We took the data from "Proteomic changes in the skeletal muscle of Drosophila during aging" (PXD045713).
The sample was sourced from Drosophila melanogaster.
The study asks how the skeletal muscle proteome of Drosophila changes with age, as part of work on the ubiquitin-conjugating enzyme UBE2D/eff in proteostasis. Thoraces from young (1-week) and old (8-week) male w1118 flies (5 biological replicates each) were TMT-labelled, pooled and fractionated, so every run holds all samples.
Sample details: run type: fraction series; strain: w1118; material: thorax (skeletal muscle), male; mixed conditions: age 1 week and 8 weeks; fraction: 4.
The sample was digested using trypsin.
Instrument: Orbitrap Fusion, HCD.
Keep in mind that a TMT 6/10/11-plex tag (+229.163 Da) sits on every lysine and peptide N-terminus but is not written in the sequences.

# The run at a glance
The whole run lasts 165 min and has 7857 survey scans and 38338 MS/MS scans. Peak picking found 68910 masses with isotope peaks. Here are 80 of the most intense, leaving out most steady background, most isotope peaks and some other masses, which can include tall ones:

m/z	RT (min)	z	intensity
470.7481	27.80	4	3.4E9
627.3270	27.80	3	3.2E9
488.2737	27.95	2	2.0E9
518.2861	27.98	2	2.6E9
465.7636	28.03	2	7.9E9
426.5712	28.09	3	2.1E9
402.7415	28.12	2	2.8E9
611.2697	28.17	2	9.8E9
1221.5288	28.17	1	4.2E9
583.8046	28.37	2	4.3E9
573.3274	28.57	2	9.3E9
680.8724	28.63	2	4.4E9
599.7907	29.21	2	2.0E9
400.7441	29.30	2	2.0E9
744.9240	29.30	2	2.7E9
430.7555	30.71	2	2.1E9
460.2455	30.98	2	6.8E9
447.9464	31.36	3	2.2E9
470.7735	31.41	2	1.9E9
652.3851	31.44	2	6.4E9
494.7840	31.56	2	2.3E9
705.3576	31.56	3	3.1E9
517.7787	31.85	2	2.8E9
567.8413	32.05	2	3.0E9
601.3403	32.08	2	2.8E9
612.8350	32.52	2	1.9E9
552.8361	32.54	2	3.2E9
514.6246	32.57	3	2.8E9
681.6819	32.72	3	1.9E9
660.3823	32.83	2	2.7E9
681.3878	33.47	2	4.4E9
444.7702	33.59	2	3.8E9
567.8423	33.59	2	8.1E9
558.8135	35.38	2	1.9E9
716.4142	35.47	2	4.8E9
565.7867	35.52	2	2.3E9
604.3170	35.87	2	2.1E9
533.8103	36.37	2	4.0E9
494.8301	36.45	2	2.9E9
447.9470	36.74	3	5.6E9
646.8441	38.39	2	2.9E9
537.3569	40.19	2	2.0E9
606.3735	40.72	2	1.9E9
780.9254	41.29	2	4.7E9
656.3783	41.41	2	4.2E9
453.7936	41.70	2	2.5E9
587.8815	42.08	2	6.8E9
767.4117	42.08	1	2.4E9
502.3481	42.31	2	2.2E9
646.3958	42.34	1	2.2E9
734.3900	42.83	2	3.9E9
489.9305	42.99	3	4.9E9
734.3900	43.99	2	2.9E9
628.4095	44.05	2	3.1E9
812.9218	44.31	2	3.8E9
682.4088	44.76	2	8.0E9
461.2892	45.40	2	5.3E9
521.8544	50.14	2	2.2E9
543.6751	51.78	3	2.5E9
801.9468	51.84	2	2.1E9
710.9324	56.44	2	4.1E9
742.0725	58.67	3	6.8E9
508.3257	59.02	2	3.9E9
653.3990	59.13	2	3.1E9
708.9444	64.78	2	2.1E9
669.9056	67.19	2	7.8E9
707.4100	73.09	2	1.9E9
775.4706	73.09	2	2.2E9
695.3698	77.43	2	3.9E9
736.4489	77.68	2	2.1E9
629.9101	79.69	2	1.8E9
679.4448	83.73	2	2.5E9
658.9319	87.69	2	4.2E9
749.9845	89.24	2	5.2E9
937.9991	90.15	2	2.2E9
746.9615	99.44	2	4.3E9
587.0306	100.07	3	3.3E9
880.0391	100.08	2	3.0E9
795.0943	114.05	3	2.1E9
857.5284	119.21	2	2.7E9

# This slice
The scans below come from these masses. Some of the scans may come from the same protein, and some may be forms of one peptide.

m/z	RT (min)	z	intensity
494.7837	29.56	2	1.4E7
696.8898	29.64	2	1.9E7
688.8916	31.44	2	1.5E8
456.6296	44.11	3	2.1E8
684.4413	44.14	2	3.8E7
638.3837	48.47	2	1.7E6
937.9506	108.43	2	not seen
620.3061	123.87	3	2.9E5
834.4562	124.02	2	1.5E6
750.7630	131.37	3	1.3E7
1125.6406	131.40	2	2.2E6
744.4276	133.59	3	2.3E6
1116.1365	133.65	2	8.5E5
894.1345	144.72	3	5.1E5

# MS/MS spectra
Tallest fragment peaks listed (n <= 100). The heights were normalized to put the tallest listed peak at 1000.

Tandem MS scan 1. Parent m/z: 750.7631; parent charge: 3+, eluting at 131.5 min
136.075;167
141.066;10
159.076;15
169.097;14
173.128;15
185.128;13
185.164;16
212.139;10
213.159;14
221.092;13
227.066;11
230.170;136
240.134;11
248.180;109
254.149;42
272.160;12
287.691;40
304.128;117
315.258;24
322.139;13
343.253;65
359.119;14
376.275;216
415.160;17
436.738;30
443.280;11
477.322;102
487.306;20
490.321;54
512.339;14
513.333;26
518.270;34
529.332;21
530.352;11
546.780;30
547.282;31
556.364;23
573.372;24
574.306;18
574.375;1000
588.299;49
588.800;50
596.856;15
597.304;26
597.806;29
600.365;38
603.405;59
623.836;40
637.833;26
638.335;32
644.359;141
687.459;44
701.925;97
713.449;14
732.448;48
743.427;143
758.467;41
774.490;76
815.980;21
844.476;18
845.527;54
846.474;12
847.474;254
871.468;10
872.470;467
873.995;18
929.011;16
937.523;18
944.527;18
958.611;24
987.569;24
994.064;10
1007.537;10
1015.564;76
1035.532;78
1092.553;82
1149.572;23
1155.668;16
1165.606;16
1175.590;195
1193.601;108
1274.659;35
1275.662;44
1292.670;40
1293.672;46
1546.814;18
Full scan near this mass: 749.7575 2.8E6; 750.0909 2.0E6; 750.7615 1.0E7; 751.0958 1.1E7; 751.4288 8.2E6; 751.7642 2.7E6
Putative IDs:
  IWDVEYGTVIASIPTK 0.99
From: Eukaryotic translation initiation factor 3 subunit I (eIF3i, O02195)
Marked peaks: 136.075 imm Y, 141.066 GT-H2O internal, 159.076 GT internal, 185.128 IA internal, 185.164 VI-CO internal, 213.159 VI internal, 221.092 YG internal, 230.170 tag ion, 254.149 IAS-H2O internal, 272.160 IAS internal, 287.691 y3++, 304.128 YGT-H2O internal, 315.258 a1+, 322.139 YGT internal, 343.253 b1+, 376.275 y1+, 477.322 y2+, 529.332 b2+, 556.364 y3-H2O+, 574.375 y3+, 644.359 b3+, 687.459 y4+, 743.427 b4+, 774.490 y5+, 844.476 a5+, 845.527 y6+, 872.470 b5+, 958.611 y7+, 1007.537 a6+, 1035.532 b6+, 1092.553 b7+, 1165.606 a8+, 1175.590 b8-H2O+, 1193.601 b8+, 1274.659 b9-H2O+, 1275.662 b9-H2O+ iso1, 1292.670 b9+, 1293.672 b9+ iso1

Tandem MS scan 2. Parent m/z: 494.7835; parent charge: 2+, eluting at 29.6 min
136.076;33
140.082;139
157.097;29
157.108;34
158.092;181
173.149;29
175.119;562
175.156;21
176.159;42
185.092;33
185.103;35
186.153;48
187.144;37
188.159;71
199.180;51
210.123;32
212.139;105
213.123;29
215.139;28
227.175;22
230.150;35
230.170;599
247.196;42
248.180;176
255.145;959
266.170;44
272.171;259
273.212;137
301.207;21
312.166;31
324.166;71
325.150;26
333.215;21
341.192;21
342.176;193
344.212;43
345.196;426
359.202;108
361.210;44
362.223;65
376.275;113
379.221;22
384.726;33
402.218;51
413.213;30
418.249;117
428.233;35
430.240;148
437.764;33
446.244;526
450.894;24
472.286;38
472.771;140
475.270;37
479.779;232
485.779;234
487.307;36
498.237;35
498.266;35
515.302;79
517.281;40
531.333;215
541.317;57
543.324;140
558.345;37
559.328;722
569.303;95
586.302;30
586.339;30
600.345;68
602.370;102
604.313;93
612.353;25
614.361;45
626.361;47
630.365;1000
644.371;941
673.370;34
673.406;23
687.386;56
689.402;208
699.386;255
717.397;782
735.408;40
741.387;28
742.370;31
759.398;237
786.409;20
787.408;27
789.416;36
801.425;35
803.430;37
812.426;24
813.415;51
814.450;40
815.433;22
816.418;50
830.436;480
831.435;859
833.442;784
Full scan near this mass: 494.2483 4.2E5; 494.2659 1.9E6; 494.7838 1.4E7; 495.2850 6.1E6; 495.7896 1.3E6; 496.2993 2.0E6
Putative IDs:
  DTIASPR 0.99
From: GM24554p (CG1620-RA, D2NUG7)
Marked peaks: 157.097 SP-CO internal, 157.108 y1-H2O+, 158.092 y1-NH3+, 175.119 y1+, 185.092 SP internal, 187.144 TI-CO internal, 215.139 TI internal, 230.170 tag ion, 255.145 y2-NH3+, 272.171 y2+, 341.192 y3-H2O+, 342.176 y3-NH3+, 345.196 b1+, 359.202 y3+, 413.213 y4-NH3+, 418.249 a2+, 428.233 b2-H2O+, 430.240 y4+, 446.244 b2+, 485.779 precursor-H2O++, 531.333 a3+, 541.317 b3-H2O+, 543.324 y5+, 559.328 b3+, 602.370 a4+, 612.353 b4-H2O+, 626.361 y6-H2O+, 630.365 b4+, 644.371 y6+, 689.402 a5+, 699.386 b5-H2O+, 717.397 b5+, 814.450 b6+

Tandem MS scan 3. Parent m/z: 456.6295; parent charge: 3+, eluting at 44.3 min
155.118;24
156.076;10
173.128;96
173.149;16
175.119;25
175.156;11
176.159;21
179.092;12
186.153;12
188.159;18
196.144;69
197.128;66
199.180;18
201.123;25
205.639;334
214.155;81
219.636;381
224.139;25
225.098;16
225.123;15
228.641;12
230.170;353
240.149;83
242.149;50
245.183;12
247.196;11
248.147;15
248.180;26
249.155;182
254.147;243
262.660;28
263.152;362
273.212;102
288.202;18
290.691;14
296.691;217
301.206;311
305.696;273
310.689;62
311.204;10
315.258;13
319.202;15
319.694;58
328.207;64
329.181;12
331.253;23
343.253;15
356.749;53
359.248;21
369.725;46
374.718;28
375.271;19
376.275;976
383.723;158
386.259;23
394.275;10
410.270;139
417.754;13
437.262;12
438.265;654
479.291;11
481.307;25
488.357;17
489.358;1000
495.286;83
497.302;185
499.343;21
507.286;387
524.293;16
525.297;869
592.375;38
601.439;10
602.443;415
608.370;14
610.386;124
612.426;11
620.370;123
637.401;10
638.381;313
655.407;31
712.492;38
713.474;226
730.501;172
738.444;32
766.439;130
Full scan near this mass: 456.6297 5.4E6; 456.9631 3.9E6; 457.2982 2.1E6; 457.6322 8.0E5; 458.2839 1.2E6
Putative IDs:
  AHSIQIIK 0.99
From: Large ribosomal subunit protein eL20 (RpL18A, P41093)
Marked peaks: 173.128 SI-CO internal, 201.123 SI internal, 214.155 IQ-CO internal, 219.636 b2++, 225.098 HS internal, 230.170 tag ion, 242.149 IQ internal, 245.183 y2++, 254.147 b3-H2O++, 263.152 b3++, 273.212 a1+, 301.206 b1+, 310.689 b4-H2O++, 319.694 b4++, 329.181 SIQ internal, 359.248 y1-NH3+, 374.718 b5-H2O++, 376.275 y1+, 383.723 b5++, 410.270 a2+, 438.265 b2+, 489.358 y2+, 497.302 a3+, 507.286 b3-H2O+, 525.297 b3+, 602.443 y3+, 610.386 a4+, 620.370 b4-H2O+, 638.381 b4+, 712.492 y4-H2O+, 713.474 y4-NH3+, 730.501 y4+, 738.444 a5+, 766.439 b5+

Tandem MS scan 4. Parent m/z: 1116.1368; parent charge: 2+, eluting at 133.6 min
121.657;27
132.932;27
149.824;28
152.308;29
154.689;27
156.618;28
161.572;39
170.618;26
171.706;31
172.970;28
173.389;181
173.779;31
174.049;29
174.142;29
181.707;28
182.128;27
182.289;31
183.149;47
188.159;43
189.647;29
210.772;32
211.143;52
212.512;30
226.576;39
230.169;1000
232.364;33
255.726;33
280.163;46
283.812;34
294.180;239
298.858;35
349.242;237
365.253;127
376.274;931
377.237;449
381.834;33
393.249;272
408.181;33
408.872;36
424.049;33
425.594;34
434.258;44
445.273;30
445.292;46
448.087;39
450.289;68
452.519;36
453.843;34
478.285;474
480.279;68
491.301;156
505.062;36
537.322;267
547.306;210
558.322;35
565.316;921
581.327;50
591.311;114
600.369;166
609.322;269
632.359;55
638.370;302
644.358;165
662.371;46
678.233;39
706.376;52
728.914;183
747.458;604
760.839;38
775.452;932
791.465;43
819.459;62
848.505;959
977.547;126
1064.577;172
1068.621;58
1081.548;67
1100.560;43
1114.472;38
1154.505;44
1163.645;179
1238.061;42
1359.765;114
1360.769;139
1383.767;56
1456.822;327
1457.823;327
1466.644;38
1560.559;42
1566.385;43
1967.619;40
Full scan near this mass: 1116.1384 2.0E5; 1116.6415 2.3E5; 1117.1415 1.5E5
Putative IDs:
  FTSPLPPVVSEPIFDK 0.99
From: Embryonic polarity protein dorsal (dl, P15330)
Marked peaks: 183.149 PL-CO internal, 211.143 PL internal, 230.169 tag ion, 294.180 PPV internal, 349.242 a1+, 376.274 y1+, 377.237 b1+, 393.249 PPVV internal, 450.289 a2+, 478.285 b2+, 480.279 PPVVS internal, 491.301 y2+, 537.322 a3+, 547.306 b3-H2O+, 565.316 b3+, 609.322 PPVVSE internal, 638.370 y3+, 644.358 b4-H2O+, 662.371 b4+, 728.914 y11++, 747.458 a5+, 775.452 b5+, 848.505 y5+, 977.547 y6+, 1064.577 y7+, 1068.621 b8+, 1163.645 y8+, 1359.765 y10+, 1360.769 y10+ iso1, 1383.767 b11+, 1456.822 y11+, 1457.823 y11+ iso1

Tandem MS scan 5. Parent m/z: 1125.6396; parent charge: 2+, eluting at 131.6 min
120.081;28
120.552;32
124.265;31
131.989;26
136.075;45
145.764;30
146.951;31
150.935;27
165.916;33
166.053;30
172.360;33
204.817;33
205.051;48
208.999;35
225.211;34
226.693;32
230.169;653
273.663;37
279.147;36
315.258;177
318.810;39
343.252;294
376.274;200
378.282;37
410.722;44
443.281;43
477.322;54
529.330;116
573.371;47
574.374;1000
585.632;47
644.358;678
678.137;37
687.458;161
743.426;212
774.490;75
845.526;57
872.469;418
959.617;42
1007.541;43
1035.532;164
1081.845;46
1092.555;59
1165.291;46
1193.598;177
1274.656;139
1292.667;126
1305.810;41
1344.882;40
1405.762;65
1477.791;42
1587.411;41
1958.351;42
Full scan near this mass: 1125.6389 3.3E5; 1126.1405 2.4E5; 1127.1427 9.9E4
Same neutral mass as scan 1, at another charge and at about the same time. Recurring here: scan 1's b8+, b9+, y1+, y2+, y3+, y4+, y5+ and y6+.
Putative IDs:
  IWDVEYGTVIASIPTK 0.99
From: Eukaryotic translation initiation factor 3 subunit I (eIF3i, O02195)
Marked peaks: 136.075 imm Y, 230.169 tag ion, 315.258 a1+, 343.252 b1+, 376.274 y1+, 477.322 y2+, 529.330 b2+, 574.374 y3+, 644.358 b3+, 687.458 y4+, 743.426 b4+, 774.490 y5+, 845.526 y6+, 872.469 b5+, 1007.541 a6+, 1035.532 b6+, 1092.555 b7+, 1193.598 b8+, 1274.656 b9-H2O+, 1292.667 b9+, 1405.762 b10+

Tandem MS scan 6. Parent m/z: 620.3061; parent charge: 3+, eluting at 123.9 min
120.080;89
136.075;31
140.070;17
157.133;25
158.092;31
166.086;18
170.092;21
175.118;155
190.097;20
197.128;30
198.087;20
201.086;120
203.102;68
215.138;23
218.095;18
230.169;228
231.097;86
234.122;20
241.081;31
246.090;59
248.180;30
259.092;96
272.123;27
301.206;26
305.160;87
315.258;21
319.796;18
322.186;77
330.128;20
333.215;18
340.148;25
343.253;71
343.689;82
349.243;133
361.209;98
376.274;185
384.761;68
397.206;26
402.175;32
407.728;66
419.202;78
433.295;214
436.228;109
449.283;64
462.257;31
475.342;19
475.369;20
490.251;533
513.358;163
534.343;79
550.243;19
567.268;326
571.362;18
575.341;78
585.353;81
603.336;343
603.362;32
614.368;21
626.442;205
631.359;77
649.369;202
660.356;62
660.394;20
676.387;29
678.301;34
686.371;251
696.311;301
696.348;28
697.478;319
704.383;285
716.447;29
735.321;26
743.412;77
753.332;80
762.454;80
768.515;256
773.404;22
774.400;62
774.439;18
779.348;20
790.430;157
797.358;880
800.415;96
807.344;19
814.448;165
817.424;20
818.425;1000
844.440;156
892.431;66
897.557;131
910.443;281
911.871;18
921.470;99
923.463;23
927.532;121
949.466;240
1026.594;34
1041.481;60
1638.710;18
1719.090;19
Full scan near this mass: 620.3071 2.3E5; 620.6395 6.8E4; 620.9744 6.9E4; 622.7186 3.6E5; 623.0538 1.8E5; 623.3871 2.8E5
Putative IDs:
  MELTNMLTEMNFR 0.99
From: Putative OPA3-like protein CG13603 (CG13601, Q9VCG3)
Marked peaks: 120.080 imm F, 158.092 y1-NH3+, 175.118 y1+, 197.128 LT-H2O internal, 203.102 TE-CO internal, 215.138 LT internal, 218.095 NM-CO internal, 230.169 tag ion, 231.097 TE internal, 246.090 NM internal, 305.160 y2-NH3+, 322.186 y2+, 333.215 a1+, 340.148 y5-NH3++, 361.209 b1+, 419.202 y3-NH3+, 436.228 y3+, 462.257 a2+, 490.251 b2+, 550.243 y4-NH3+, 567.268 y4+, 575.341 a3+, 603.336 b3+, 676.387 a4+, 678.301 y5-H2O+, 686.371 b4-H2O+, 696.311 y5+, 704.383 b4+, 779.348 y6-H2O+, 790.430 a5+, 797.358 y6+, 800.415 b5-H2O+, 818.425 b5+, 892.431 y7-H2O+, 910.443 y7+, 921.470 a6+, 949.466 b6+, 1041.481 y8+

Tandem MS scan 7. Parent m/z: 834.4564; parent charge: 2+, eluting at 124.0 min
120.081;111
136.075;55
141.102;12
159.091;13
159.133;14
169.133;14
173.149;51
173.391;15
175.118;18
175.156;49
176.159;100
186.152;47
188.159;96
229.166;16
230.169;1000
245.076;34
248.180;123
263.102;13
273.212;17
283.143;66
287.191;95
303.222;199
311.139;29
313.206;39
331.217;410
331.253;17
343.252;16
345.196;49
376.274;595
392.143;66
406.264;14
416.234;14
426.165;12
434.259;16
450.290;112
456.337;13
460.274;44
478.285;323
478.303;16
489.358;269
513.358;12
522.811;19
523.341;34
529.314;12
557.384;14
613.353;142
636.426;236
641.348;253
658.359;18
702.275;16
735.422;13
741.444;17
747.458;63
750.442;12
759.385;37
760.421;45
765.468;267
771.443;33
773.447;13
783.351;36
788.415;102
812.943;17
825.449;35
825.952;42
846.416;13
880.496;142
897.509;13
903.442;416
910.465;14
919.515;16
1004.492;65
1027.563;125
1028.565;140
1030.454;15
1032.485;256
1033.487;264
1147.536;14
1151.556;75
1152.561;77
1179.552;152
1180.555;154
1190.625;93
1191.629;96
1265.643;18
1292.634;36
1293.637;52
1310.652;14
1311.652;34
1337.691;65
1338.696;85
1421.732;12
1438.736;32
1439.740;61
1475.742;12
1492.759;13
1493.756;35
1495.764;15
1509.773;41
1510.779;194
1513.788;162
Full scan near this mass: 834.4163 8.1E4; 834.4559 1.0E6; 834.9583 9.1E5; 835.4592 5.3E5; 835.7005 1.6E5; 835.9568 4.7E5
Putative IDs:
  TFYFDEFLK 0.99
From: Trafficking protein particle complex subunit 10 (SIDL, Q9VFB7)
Marked peaks: 120.081 imm F, 136.075 imm Y, 230.169 tag ion, 245.076 DE internal, 263.102 FD internal, 283.143 FY-CO internal, 303.222 a1+, 311.139 FY internal, 331.217 b1+, 376.274 y1+, 392.143 FDE internal, 426.165 YFD internal, 450.290 a2+, 460.274 b2-H2O+, 478.285 b2+, 489.358 y2+, 613.353 a3+, 636.426 y3+, 641.348 b3+, 747.458 y4-H2O+, 760.421 a4+, 765.468 y4+, 788.415 b4+, 825.449 precursor-H2O++, 825.952 precursor-H2O++ iso1, 880.496 y5+, 903.442 b5+, 1004.492 a6+, 1027.563 y6+, 1028.565 y6+ iso1, 1032.485 b6+, 1033.487 b6+ iso1, 1151.556 a7+, 1152.561 a7+ iso1, 1179.552 b7+, 1180.555 b7+ iso1, 1190.625 y7+, 1191.629 y7+ iso1, 1292.634 b8+, 1293.637 b8+ iso1, 1337.691 y8+, 1338.696 y8+ iso1

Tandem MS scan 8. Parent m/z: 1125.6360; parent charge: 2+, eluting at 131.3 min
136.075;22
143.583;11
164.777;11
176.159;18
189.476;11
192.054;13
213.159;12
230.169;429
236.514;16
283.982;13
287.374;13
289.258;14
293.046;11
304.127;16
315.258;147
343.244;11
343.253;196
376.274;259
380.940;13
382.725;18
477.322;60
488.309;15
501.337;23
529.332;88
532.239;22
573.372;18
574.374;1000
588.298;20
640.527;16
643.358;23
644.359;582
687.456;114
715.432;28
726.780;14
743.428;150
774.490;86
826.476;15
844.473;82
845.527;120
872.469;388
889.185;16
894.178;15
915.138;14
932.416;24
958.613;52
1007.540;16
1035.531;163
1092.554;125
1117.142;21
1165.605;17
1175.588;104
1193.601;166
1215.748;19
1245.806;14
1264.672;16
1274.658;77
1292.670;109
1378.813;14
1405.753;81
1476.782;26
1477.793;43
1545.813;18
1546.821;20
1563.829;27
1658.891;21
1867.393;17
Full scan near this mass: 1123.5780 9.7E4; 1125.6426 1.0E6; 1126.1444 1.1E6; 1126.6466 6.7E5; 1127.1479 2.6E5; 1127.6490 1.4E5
The same precursor as scan 5 and at about the same time. The peaks in common include that scan's b9+, b10+, y1+, y2+, y3+, y4+, y5+ and y6+.
Putative IDs:
  IWDVEYGTVIASIPTK 0.99
From: Eukaryotic translation initiation factor 3 subunit I (eIF3i, O02195)
Marked peaks: 136.075 imm Y, 213.159 VI internal, 230.169 tag ion, 315.258 a1+, 343.253 b1+, 376.274 y1+, 477.322 y2+, 501.337 a2+, 529.332 b2+, 574.374 y3+, 644.359 b3+, 687.456 y4+, 715.432 a4+, 743.428 b4+, 774.490 y5+, 844.473 a5+, 845.527 y6+, 872.469 b5+, 958.613 y7+, 1007.540 a6+, 1035.531 b6+, 1092.554 b7+, 1165.605 a8+, 1175.588 b8-H2O+, 1193.601 b8+, 1215.748 y10+, 1264.672 a9+, 1274.658 b9-H2O+, 1292.670 b9+, 1378.813 y11+, 1405.753 b10+, 1476.782 b11+, 1477.793 b11+ iso1, 1545.813 b12-H2O+, 1546.821 b12-H2O+ iso1, 1563.829 b12+, 1658.891 b13-H2O+

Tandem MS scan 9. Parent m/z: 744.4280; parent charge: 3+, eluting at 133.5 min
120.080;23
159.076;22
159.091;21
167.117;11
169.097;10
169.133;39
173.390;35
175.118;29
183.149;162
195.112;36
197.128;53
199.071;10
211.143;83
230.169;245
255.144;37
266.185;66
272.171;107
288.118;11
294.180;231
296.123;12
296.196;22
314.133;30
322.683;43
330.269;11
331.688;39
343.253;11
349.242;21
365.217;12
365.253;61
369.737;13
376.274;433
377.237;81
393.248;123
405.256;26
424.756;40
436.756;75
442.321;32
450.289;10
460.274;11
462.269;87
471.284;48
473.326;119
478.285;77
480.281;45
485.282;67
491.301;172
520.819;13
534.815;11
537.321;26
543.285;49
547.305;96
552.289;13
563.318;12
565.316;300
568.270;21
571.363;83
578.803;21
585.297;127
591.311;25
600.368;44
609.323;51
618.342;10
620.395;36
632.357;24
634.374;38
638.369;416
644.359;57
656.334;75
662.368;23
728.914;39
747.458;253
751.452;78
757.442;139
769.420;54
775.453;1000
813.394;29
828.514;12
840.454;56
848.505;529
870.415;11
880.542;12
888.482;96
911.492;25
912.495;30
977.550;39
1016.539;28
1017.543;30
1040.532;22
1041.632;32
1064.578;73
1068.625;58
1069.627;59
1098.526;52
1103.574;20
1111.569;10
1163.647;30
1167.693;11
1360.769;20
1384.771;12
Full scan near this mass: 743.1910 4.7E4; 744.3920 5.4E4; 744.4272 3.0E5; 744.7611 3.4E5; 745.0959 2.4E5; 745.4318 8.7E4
Same neutral mass as scan 4, in a different charge state and at about the same time. The peaks in common include scan 4's y1+, y2+, y3+, y5+, y6+, y7+, y8+ and y11++.
Putative IDs:
  FTSPLPPVVSEPIFDK 0.99
From: Embryonic polarity protein dorsal (dl, P15330)
Marked peaks: 120.080 imm F, 167.117 PP-CO internal, 169.133 PV-CO internal, 183.149 PL-CO internal, 195.112 PP internal, 197.128 PV internal, 211.143 PL internal, 230.169 tag ion, 294.180 PPV internal, 296.123 SEP-H2O internal, 296.196 PVV internal, 314.133 SEP internal, 349.242 a1+, 376.274 y1+, 377.237 b1+, 393.248 PPVV internal, 424.756 y5++, 450.289 a2+, 460.274 b2-H2O+, 478.285 b2+, 480.281 PPVVS internal, 491.301 y2+, 537.321 a3+, 547.305 b3-H2O+, 565.316 b3+, 609.323 PPVVSE internal, 634.374 a4+, 638.369 y3+, 644.359 b4-H2O+, 662.368 b4+, 728.914 y11++, 747.458 a5+, 751.452 y4+, 757.442 b5-H2O+, 775.453 b5+, 848.505 y5+, 977.550 y6+, 1064.578 y7+, 1068.625 b8+, 1069.627 b8+ iso1, 1163.647 y8+, 1167.693 b9+
Apparently also in the isolation window: LVEWM(ox)QSAEAALAPSEPR (3+), giving 175.118 y1+, 272.171 y2+, 442.321 b2+, 571.363 b3+, 585.297 y5+, 656.334 y6+, 769.420 y7+, 840.454 y8+, 911.492 y9+, 1040.532 y10+, 1111.569 y11+

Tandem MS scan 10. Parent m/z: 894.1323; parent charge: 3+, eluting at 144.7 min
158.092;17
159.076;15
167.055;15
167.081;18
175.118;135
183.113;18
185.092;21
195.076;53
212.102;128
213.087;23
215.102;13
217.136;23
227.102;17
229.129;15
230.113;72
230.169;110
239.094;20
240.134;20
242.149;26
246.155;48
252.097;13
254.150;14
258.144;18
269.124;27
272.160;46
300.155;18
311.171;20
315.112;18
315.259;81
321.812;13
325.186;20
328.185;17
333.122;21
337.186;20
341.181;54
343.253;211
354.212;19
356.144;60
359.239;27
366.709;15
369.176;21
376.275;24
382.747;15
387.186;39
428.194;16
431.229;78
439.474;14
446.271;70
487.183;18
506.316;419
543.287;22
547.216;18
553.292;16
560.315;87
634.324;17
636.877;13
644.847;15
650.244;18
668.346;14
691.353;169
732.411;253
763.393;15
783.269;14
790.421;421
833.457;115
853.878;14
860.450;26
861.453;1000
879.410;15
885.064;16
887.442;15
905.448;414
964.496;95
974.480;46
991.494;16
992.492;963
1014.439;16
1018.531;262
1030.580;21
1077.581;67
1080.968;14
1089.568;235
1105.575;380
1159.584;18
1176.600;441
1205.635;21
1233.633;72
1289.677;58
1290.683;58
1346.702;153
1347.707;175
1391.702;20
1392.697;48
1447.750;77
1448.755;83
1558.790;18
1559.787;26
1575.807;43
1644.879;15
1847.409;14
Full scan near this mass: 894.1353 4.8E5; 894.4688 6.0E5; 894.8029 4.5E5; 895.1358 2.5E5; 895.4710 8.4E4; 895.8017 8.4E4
Putative IDs:
  IYPEEMIQTGISAIDVMNSIAR 0.99
From: V-type proton ATPase subunit B (Vha55, P31409)
Marked peaks: 158.092 y1-NH3+, 159.076 TG internal, 175.118 y1+, 212.102 QT-H2O internal, 215.102 DV internal, 227.102 PE internal, 229.129 y2-NH3+, 230.113 QT internal, 230.169 tag ion, 240.134 GIS-H2O internal, 242.149 IQ internal, 246.155 y2+, 254.150 TGI-H2O internal, 258.144 GIS internal, 272.160 TGI internal, 300.155 AID internal, 315.112 MNS-H2O internal, 315.259 a1+, 328.185 IDV internal, 333.122 MNS internal, 343.253 b1+, 356.144 PEE internal, 359.239 y3+, 387.186 SAID internal, 446.271 y4+, 487.183 PEEM internal, 506.316 b2+, 543.287 y5-NH3+, 560.315 y5+, 691.353 y6+, 732.411 b4+, 790.421 y7+, 833.457 a5+, 861.453 b5+, 887.442 y8-H2O+, 905.448 y8+, 964.496 a6+, 974.480 b6-H2O+, 992.492 b6+, 1018.531 y9+, 1077.581 a7+, 1089.568 y10+, 1105.575 b7+, 1176.600 y11+, 1205.635 a8+, 1233.633 b8+, 1289.677 y12+, 1290.683 y12+ iso1, 1346.702 y13+, 1347.707 y13+ iso1, 1391.702 b10+, 1447.750 y14+, 1448.755 y14+ iso1, 1558.790 y15-NH3+, 1559.787 y15-NH3+ iso1, 1575.807 y15+

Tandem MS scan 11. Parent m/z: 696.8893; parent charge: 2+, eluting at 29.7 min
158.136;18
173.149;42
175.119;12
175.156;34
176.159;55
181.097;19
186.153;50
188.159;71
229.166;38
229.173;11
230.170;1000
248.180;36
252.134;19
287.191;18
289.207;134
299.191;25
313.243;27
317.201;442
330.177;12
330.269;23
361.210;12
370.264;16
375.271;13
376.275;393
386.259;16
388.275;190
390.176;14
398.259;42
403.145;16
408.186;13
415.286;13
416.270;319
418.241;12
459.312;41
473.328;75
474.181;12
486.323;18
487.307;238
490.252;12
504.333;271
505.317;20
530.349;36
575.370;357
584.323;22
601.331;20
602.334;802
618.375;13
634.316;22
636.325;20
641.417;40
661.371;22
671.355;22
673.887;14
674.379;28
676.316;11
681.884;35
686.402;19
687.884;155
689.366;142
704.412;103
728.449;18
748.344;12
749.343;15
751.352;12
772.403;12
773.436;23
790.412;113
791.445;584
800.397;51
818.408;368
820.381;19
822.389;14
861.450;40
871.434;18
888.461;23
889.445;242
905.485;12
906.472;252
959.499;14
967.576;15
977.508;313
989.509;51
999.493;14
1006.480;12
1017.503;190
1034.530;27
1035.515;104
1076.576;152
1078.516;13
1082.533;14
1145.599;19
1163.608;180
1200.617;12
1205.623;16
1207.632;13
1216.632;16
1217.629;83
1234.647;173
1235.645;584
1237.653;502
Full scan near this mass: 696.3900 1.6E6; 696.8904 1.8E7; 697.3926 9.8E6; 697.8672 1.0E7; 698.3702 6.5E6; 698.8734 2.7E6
Putative IDs:
  SVADSEAQK 0.99
From: Protein CASC3 (btz, A0A0B4KH64)
Marked peaks: 230.170 tag ion, 289.207 a1+, 317.201 b1+, 376.275 y1+, 388.275 a2+, 398.259 b2-H2O+, 403.145 ADSE internal, 416.270 b2+, 459.312 a3+, 486.323 y2-H2O+, 487.307 b3+, 504.333 y2+, 575.370 y3+, 584.323 b4-H2O+, 602.334 b4+, 661.371 a5+, 671.355 b5-H2O+, 686.402 y4-H2O+, 687.884 precursor-H2O++, 689.366 b5+, 704.412 y4+, 773.436 y5-H2O+, 790.412 a6+, 791.445 y5+, 800.397 b6-H2O+, 818.408 b6+, 861.450 a7+, 871.434 b7-H2O+, 888.461 y6-H2O+, 889.445 b7+, 906.472 y6+, 959.499 y7-H2O+, 977.508 y7+, 989.509 a8+, 999.493 b8-H2O+, 1017.503 b8+, 1076.576 y8+

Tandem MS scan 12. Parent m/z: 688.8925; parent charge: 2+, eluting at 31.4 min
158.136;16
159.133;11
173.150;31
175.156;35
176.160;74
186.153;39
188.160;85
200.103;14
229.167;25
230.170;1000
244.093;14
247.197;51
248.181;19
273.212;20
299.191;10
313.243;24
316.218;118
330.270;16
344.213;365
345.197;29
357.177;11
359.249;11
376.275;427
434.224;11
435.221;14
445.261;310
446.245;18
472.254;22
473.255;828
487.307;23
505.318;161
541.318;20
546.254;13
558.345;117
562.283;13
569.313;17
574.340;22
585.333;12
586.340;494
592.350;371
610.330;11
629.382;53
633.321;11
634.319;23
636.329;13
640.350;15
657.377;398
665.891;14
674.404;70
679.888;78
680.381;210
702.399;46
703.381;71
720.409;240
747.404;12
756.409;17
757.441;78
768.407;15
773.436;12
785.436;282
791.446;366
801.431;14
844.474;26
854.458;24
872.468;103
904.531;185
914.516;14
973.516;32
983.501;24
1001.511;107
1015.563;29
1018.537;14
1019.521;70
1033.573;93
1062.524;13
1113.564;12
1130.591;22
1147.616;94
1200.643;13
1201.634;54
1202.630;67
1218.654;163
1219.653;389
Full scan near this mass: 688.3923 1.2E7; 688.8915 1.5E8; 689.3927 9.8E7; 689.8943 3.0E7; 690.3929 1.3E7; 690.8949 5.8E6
Putative IDs:
  NELAQSEK 0.99
From: Putative OPA3-like protein CG13603 (CG13601, Q9VCG3)
Marked peaks: 200.103 AQ internal, 230.170 tag ion, 316.218 a1+, 344.213 b1+, 359.249 y1-NH3+, 376.275 y1+, 445.261 a2+, 473.255 b2+, 487.307 y2-H2O+, 505.318 y2+, 558.345 a3+, 569.313 b3-NH3+, 574.340 y3-H2O+, 586.340 b3+, 592.350 y3+, 629.382 a4+, 640.350 b4-NH3+, 657.377 b4+, 679.888 precursor-H2O++, 680.381 precursor-NH3++, 702.399 y4-H2O+, 703.381 y4-NH3+, 720.409 y4+, 757.441 a5+, 768.407 b5-NH3+, 773.436 y5-H2O+, 785.436 b5+, 791.446 y5+, 844.474 a6+, 854.458 b6-H2O+, 872.468 b6+, 904.531 y6+, 973.516 a7+, 983.501 b7-H2O+, 1001.511 b7+, 1015.563 y7-H2O+, 1033.573 y7+

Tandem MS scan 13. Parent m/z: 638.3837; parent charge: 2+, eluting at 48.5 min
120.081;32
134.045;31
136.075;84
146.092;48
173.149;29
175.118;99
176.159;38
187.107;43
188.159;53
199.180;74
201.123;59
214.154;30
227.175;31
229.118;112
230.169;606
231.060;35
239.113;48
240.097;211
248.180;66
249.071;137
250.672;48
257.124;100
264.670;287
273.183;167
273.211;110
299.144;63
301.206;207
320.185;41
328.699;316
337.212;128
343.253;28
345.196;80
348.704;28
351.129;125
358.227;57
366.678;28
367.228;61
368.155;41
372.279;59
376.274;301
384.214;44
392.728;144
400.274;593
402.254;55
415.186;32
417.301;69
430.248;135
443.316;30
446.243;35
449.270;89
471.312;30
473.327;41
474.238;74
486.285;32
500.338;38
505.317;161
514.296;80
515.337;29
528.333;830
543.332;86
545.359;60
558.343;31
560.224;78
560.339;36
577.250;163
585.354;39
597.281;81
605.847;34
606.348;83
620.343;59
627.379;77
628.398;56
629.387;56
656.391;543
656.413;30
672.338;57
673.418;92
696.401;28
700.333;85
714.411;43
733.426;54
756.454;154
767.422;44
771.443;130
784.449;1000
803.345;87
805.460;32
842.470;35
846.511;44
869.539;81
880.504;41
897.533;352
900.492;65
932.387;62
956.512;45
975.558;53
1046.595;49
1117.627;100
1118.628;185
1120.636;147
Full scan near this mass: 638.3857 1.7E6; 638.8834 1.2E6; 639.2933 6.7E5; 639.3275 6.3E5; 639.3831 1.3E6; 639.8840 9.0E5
Putative IDs:
  AEIIDEK 0.85
From: GH03795p (Dmel\CG18178, Q9VT38)
Marked peaks: 230.169 tag ion, 273.211 a1+, 301.206 b1+, 376.274 y1+, 402.254 a2+, 430.248 b2+, 505.317 y2+, 515.337 a3+, 543.332 b3+, 620.343 y3+, 656.413 b4+, 733.426 y4+, 771.443 b5+, 846.511 y5+, 900.492 b6+, 975.558 y6+

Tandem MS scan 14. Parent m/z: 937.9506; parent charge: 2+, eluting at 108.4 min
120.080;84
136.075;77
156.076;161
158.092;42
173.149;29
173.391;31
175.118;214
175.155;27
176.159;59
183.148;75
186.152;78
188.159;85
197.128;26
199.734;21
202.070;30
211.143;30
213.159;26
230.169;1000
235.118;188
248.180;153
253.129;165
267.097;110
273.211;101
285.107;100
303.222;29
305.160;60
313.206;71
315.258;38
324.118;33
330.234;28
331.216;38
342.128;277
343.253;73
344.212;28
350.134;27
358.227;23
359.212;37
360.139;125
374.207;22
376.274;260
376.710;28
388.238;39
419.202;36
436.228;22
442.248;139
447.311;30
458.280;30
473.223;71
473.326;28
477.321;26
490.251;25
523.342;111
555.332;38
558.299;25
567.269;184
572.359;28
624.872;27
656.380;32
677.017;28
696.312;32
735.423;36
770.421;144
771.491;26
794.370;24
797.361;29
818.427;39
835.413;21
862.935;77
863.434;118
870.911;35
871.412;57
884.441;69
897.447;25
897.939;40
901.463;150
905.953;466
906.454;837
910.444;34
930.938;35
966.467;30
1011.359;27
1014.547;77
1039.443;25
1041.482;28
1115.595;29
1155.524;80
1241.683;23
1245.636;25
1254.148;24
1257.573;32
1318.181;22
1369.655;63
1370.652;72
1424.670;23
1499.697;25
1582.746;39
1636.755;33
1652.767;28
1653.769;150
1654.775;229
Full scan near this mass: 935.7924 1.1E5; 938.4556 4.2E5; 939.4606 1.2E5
Compared with scan 6, this peptide measures about 15.99 Da heavier. The peaks in common include scan 6's y1+, y3+, y4+, y5+, y6+, y7+ and y8+.
Putative IDs:
  M(ox)ELTNMLTEMNFR 0.90
From: Putative OPA3-like protein CG13603 (CG13601, Q9VCG3)
Marked peaks: 120.080 imm F, 158.092 y1-NH3+, 175.118 y1+, 230.169 tag ion, 305.160 y2-NH3+, 419.202 y3-NH3+, 436.228 y3+, 442.248 b2-CH4SO+, 555.332 b3-CH4SO+, 567.269 y4+, 656.380 b4-CH4SO+, 696.312 y5+, 770.421 b5-CH4SO+, 797.361 y6+, 901.463 b6-CH4SO+, 905.953 precursor-CH4SO++, 906.454 precursor-CH4SO++ iso1, 910.444 y7+, 1014.547 b7-CH4SO+, 1041.482 y8+, 1115.595 b8-CH4SO+, 1155.524 y9+, 1369.655 y11+, 1370.652 y11+ iso1

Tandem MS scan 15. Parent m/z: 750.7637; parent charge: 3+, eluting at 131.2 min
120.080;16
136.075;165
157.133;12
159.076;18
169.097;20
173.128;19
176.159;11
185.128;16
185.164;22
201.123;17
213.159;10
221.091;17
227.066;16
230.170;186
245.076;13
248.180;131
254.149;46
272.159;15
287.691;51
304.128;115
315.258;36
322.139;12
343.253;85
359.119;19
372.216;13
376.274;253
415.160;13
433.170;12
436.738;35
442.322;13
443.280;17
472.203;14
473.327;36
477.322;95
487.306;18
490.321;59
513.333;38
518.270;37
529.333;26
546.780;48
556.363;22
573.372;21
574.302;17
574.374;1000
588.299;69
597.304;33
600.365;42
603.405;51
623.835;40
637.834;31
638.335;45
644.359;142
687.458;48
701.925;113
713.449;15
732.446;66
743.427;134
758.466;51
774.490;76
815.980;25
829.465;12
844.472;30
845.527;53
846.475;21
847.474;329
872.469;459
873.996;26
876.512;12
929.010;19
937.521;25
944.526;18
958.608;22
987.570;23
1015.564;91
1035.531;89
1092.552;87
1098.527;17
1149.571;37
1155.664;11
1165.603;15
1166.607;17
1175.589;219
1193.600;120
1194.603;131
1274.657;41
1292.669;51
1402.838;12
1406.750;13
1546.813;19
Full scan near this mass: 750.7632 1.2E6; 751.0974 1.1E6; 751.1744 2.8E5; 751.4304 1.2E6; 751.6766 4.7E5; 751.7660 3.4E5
The same precursor as scan 1 and at about the same time. Shared peaks include scan 1's y1+, y2+, y3+, y3++, y4+, y5+, y6+ and y7+.
Putative IDs:
  IWDVEYGTVIASIPTK 0.99
From: Eukaryotic translation initiation factor 3 subunit I (eIF3i, O02195)
Marked peaks: 136.075 imm Y, 157.133 IA-CO internal, 159.076 GT internal, 173.128 TV-CO internal, 185.128 IA internal, 185.164 VI-CO internal, 201.123 TV internal, 213.159 VI internal, 221.091 YG internal, 230.170 tag ion, 254.149 IAS-H2O internal, 272.159 IAS internal, 287.691 y3++, 304.128 YGT-H2O internal, 315.258 a1+, 322.139 YGT internal, 343.253 b1+, 376.274 y1+, 477.322 y2+, 529.333 b2+, 556.363 y3-H2O+, 574.374 y3+, 644.359 b3+, 687.458 y4+, 743.427 b4+, 774.490 y5+, 844.472 a5+, 845.527 y6+, 872.469 b5+, 958.608 y7+, 1035.531 b6+, 1092.552 b7+, 1165.603 a8+, 1166.607 a8+ iso1, 1175.589 b8-H2O+, 1193.600 b8+, 1194.603 b8+ iso1, 1274.657 b9-H2O+, 1292.669 b9+

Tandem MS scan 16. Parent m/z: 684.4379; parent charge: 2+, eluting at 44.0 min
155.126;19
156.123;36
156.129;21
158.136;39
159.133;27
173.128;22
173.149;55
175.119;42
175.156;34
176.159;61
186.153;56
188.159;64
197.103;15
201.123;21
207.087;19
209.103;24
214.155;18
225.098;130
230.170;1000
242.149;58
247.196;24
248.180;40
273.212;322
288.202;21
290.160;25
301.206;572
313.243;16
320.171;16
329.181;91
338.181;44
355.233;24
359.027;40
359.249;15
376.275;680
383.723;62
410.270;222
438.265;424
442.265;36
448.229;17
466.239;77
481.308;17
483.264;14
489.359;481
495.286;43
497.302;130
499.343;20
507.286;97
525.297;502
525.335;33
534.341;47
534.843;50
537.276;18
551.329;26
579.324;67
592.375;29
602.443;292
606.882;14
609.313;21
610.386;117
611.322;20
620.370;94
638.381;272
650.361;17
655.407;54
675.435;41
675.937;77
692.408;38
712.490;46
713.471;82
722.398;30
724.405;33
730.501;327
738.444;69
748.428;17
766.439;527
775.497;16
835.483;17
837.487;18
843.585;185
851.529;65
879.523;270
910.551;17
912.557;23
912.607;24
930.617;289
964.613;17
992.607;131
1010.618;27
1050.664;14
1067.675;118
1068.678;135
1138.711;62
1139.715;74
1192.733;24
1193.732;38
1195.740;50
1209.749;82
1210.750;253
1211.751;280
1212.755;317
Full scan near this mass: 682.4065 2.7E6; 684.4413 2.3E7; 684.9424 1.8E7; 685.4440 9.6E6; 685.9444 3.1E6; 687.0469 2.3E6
The same neutral mass as scan 3, at another charge and at about the same time. Shared peaks include scan 3's b3+, b4+, b5+, b5++, y1+, y2+, y3+ and y4+.
Putative IDs:
  AHSIQIIK 0.99
From: Large ribosomal subunit protein eL20 (RpL18A, P41093)
Marked peaks: 173.128 SI-CO internal, 197.103 HS-CO internal, 201.123 SI internal, 207.087 HS-H2O internal, 214.155 IQ-CO internal, 225.098 HS internal, 230.170 tag ion, 242.149 IQ internal, 273.212 a1+, 301.206 b1+, 320.171 HSI-H2O internal, 329.181 SIQ internal, 338.181 HSI internal, 355.233 IQI internal, 359.249 y1-NH3+, 376.275 y1+, 383.723 b5++, 410.270 a2+, 438.265 b2+, 442.265 SIQI internal, 466.239 HSIQ internal, 489.359 y2+, 497.302 a3+, 507.286 b3-H2O+, 525.297 b3+, 525.335 y7-H2O++, 534.341 y7++, 534.843 y7++ iso1, 602.443 y3+, 610.386 a4+, 620.370 b4-H2O+, 638.381 b4+, 675.435 precursor-H2O++, 712.490 y4-H2O+, 713.471 y4-NH3+, 730.501 y4+, 738.444 a5+, 748.428 b5-H2O+, 766.439 b5+, 843.585 y5+, 851.529 a6+, 879.523 b6+, 912.607 y6-H2O+, 930.617 y6+, 964.613 a7+, 992.607 b7+, 1067.675 y7+, 1068.678 y7+ iso1

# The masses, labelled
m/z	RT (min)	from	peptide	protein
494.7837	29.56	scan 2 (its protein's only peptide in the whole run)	DTIASPR	GM24554p (D2NUG7) (rests on one peptide)
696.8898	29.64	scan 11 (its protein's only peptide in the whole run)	SVADSEAQK	btz (rests on one peptide)
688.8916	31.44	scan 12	NELAQSEK	CG13601
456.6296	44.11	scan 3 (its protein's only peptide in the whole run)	AHSIQIIK	RpL18A (rests on one peptide)
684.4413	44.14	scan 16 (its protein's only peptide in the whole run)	AHSIQIIK	RpL18A (rests on one peptide)
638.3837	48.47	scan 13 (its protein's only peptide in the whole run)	AEIIDEK	GH03795p (Q9VT38) (rests on one peptide)
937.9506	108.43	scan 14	M(ox)ELTNMLTEMNFR	CG13601
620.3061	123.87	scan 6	MELTNMLTEMNFR	CG13601
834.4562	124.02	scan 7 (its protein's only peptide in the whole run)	TFYFDEFLK	SIDL (rests on one peptide)
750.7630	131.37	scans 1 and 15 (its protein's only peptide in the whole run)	IWDVEYGTVIASIPTK	eIF3i (rests on one peptide)
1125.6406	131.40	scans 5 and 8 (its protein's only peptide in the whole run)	IWDVEYGTVIASIPTK	eIF3i (rests on one peptide)
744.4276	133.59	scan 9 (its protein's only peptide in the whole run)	FTSPLPPVVSEPIFDK	dl (rests on one peptide)
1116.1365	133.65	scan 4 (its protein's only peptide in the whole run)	FTSPLPPVVSEPIFDK	dl (rests on one peptide)
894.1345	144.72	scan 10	IYPEEMIQTGISAIDVMNSIAR	Vha55

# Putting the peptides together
- Scans 6, 12 and 14: 2 peptides of Putative OPA3-like protein CG13603 (CG13601, Q9VCG3). These scans cover residues 113-133 of its 255 residues.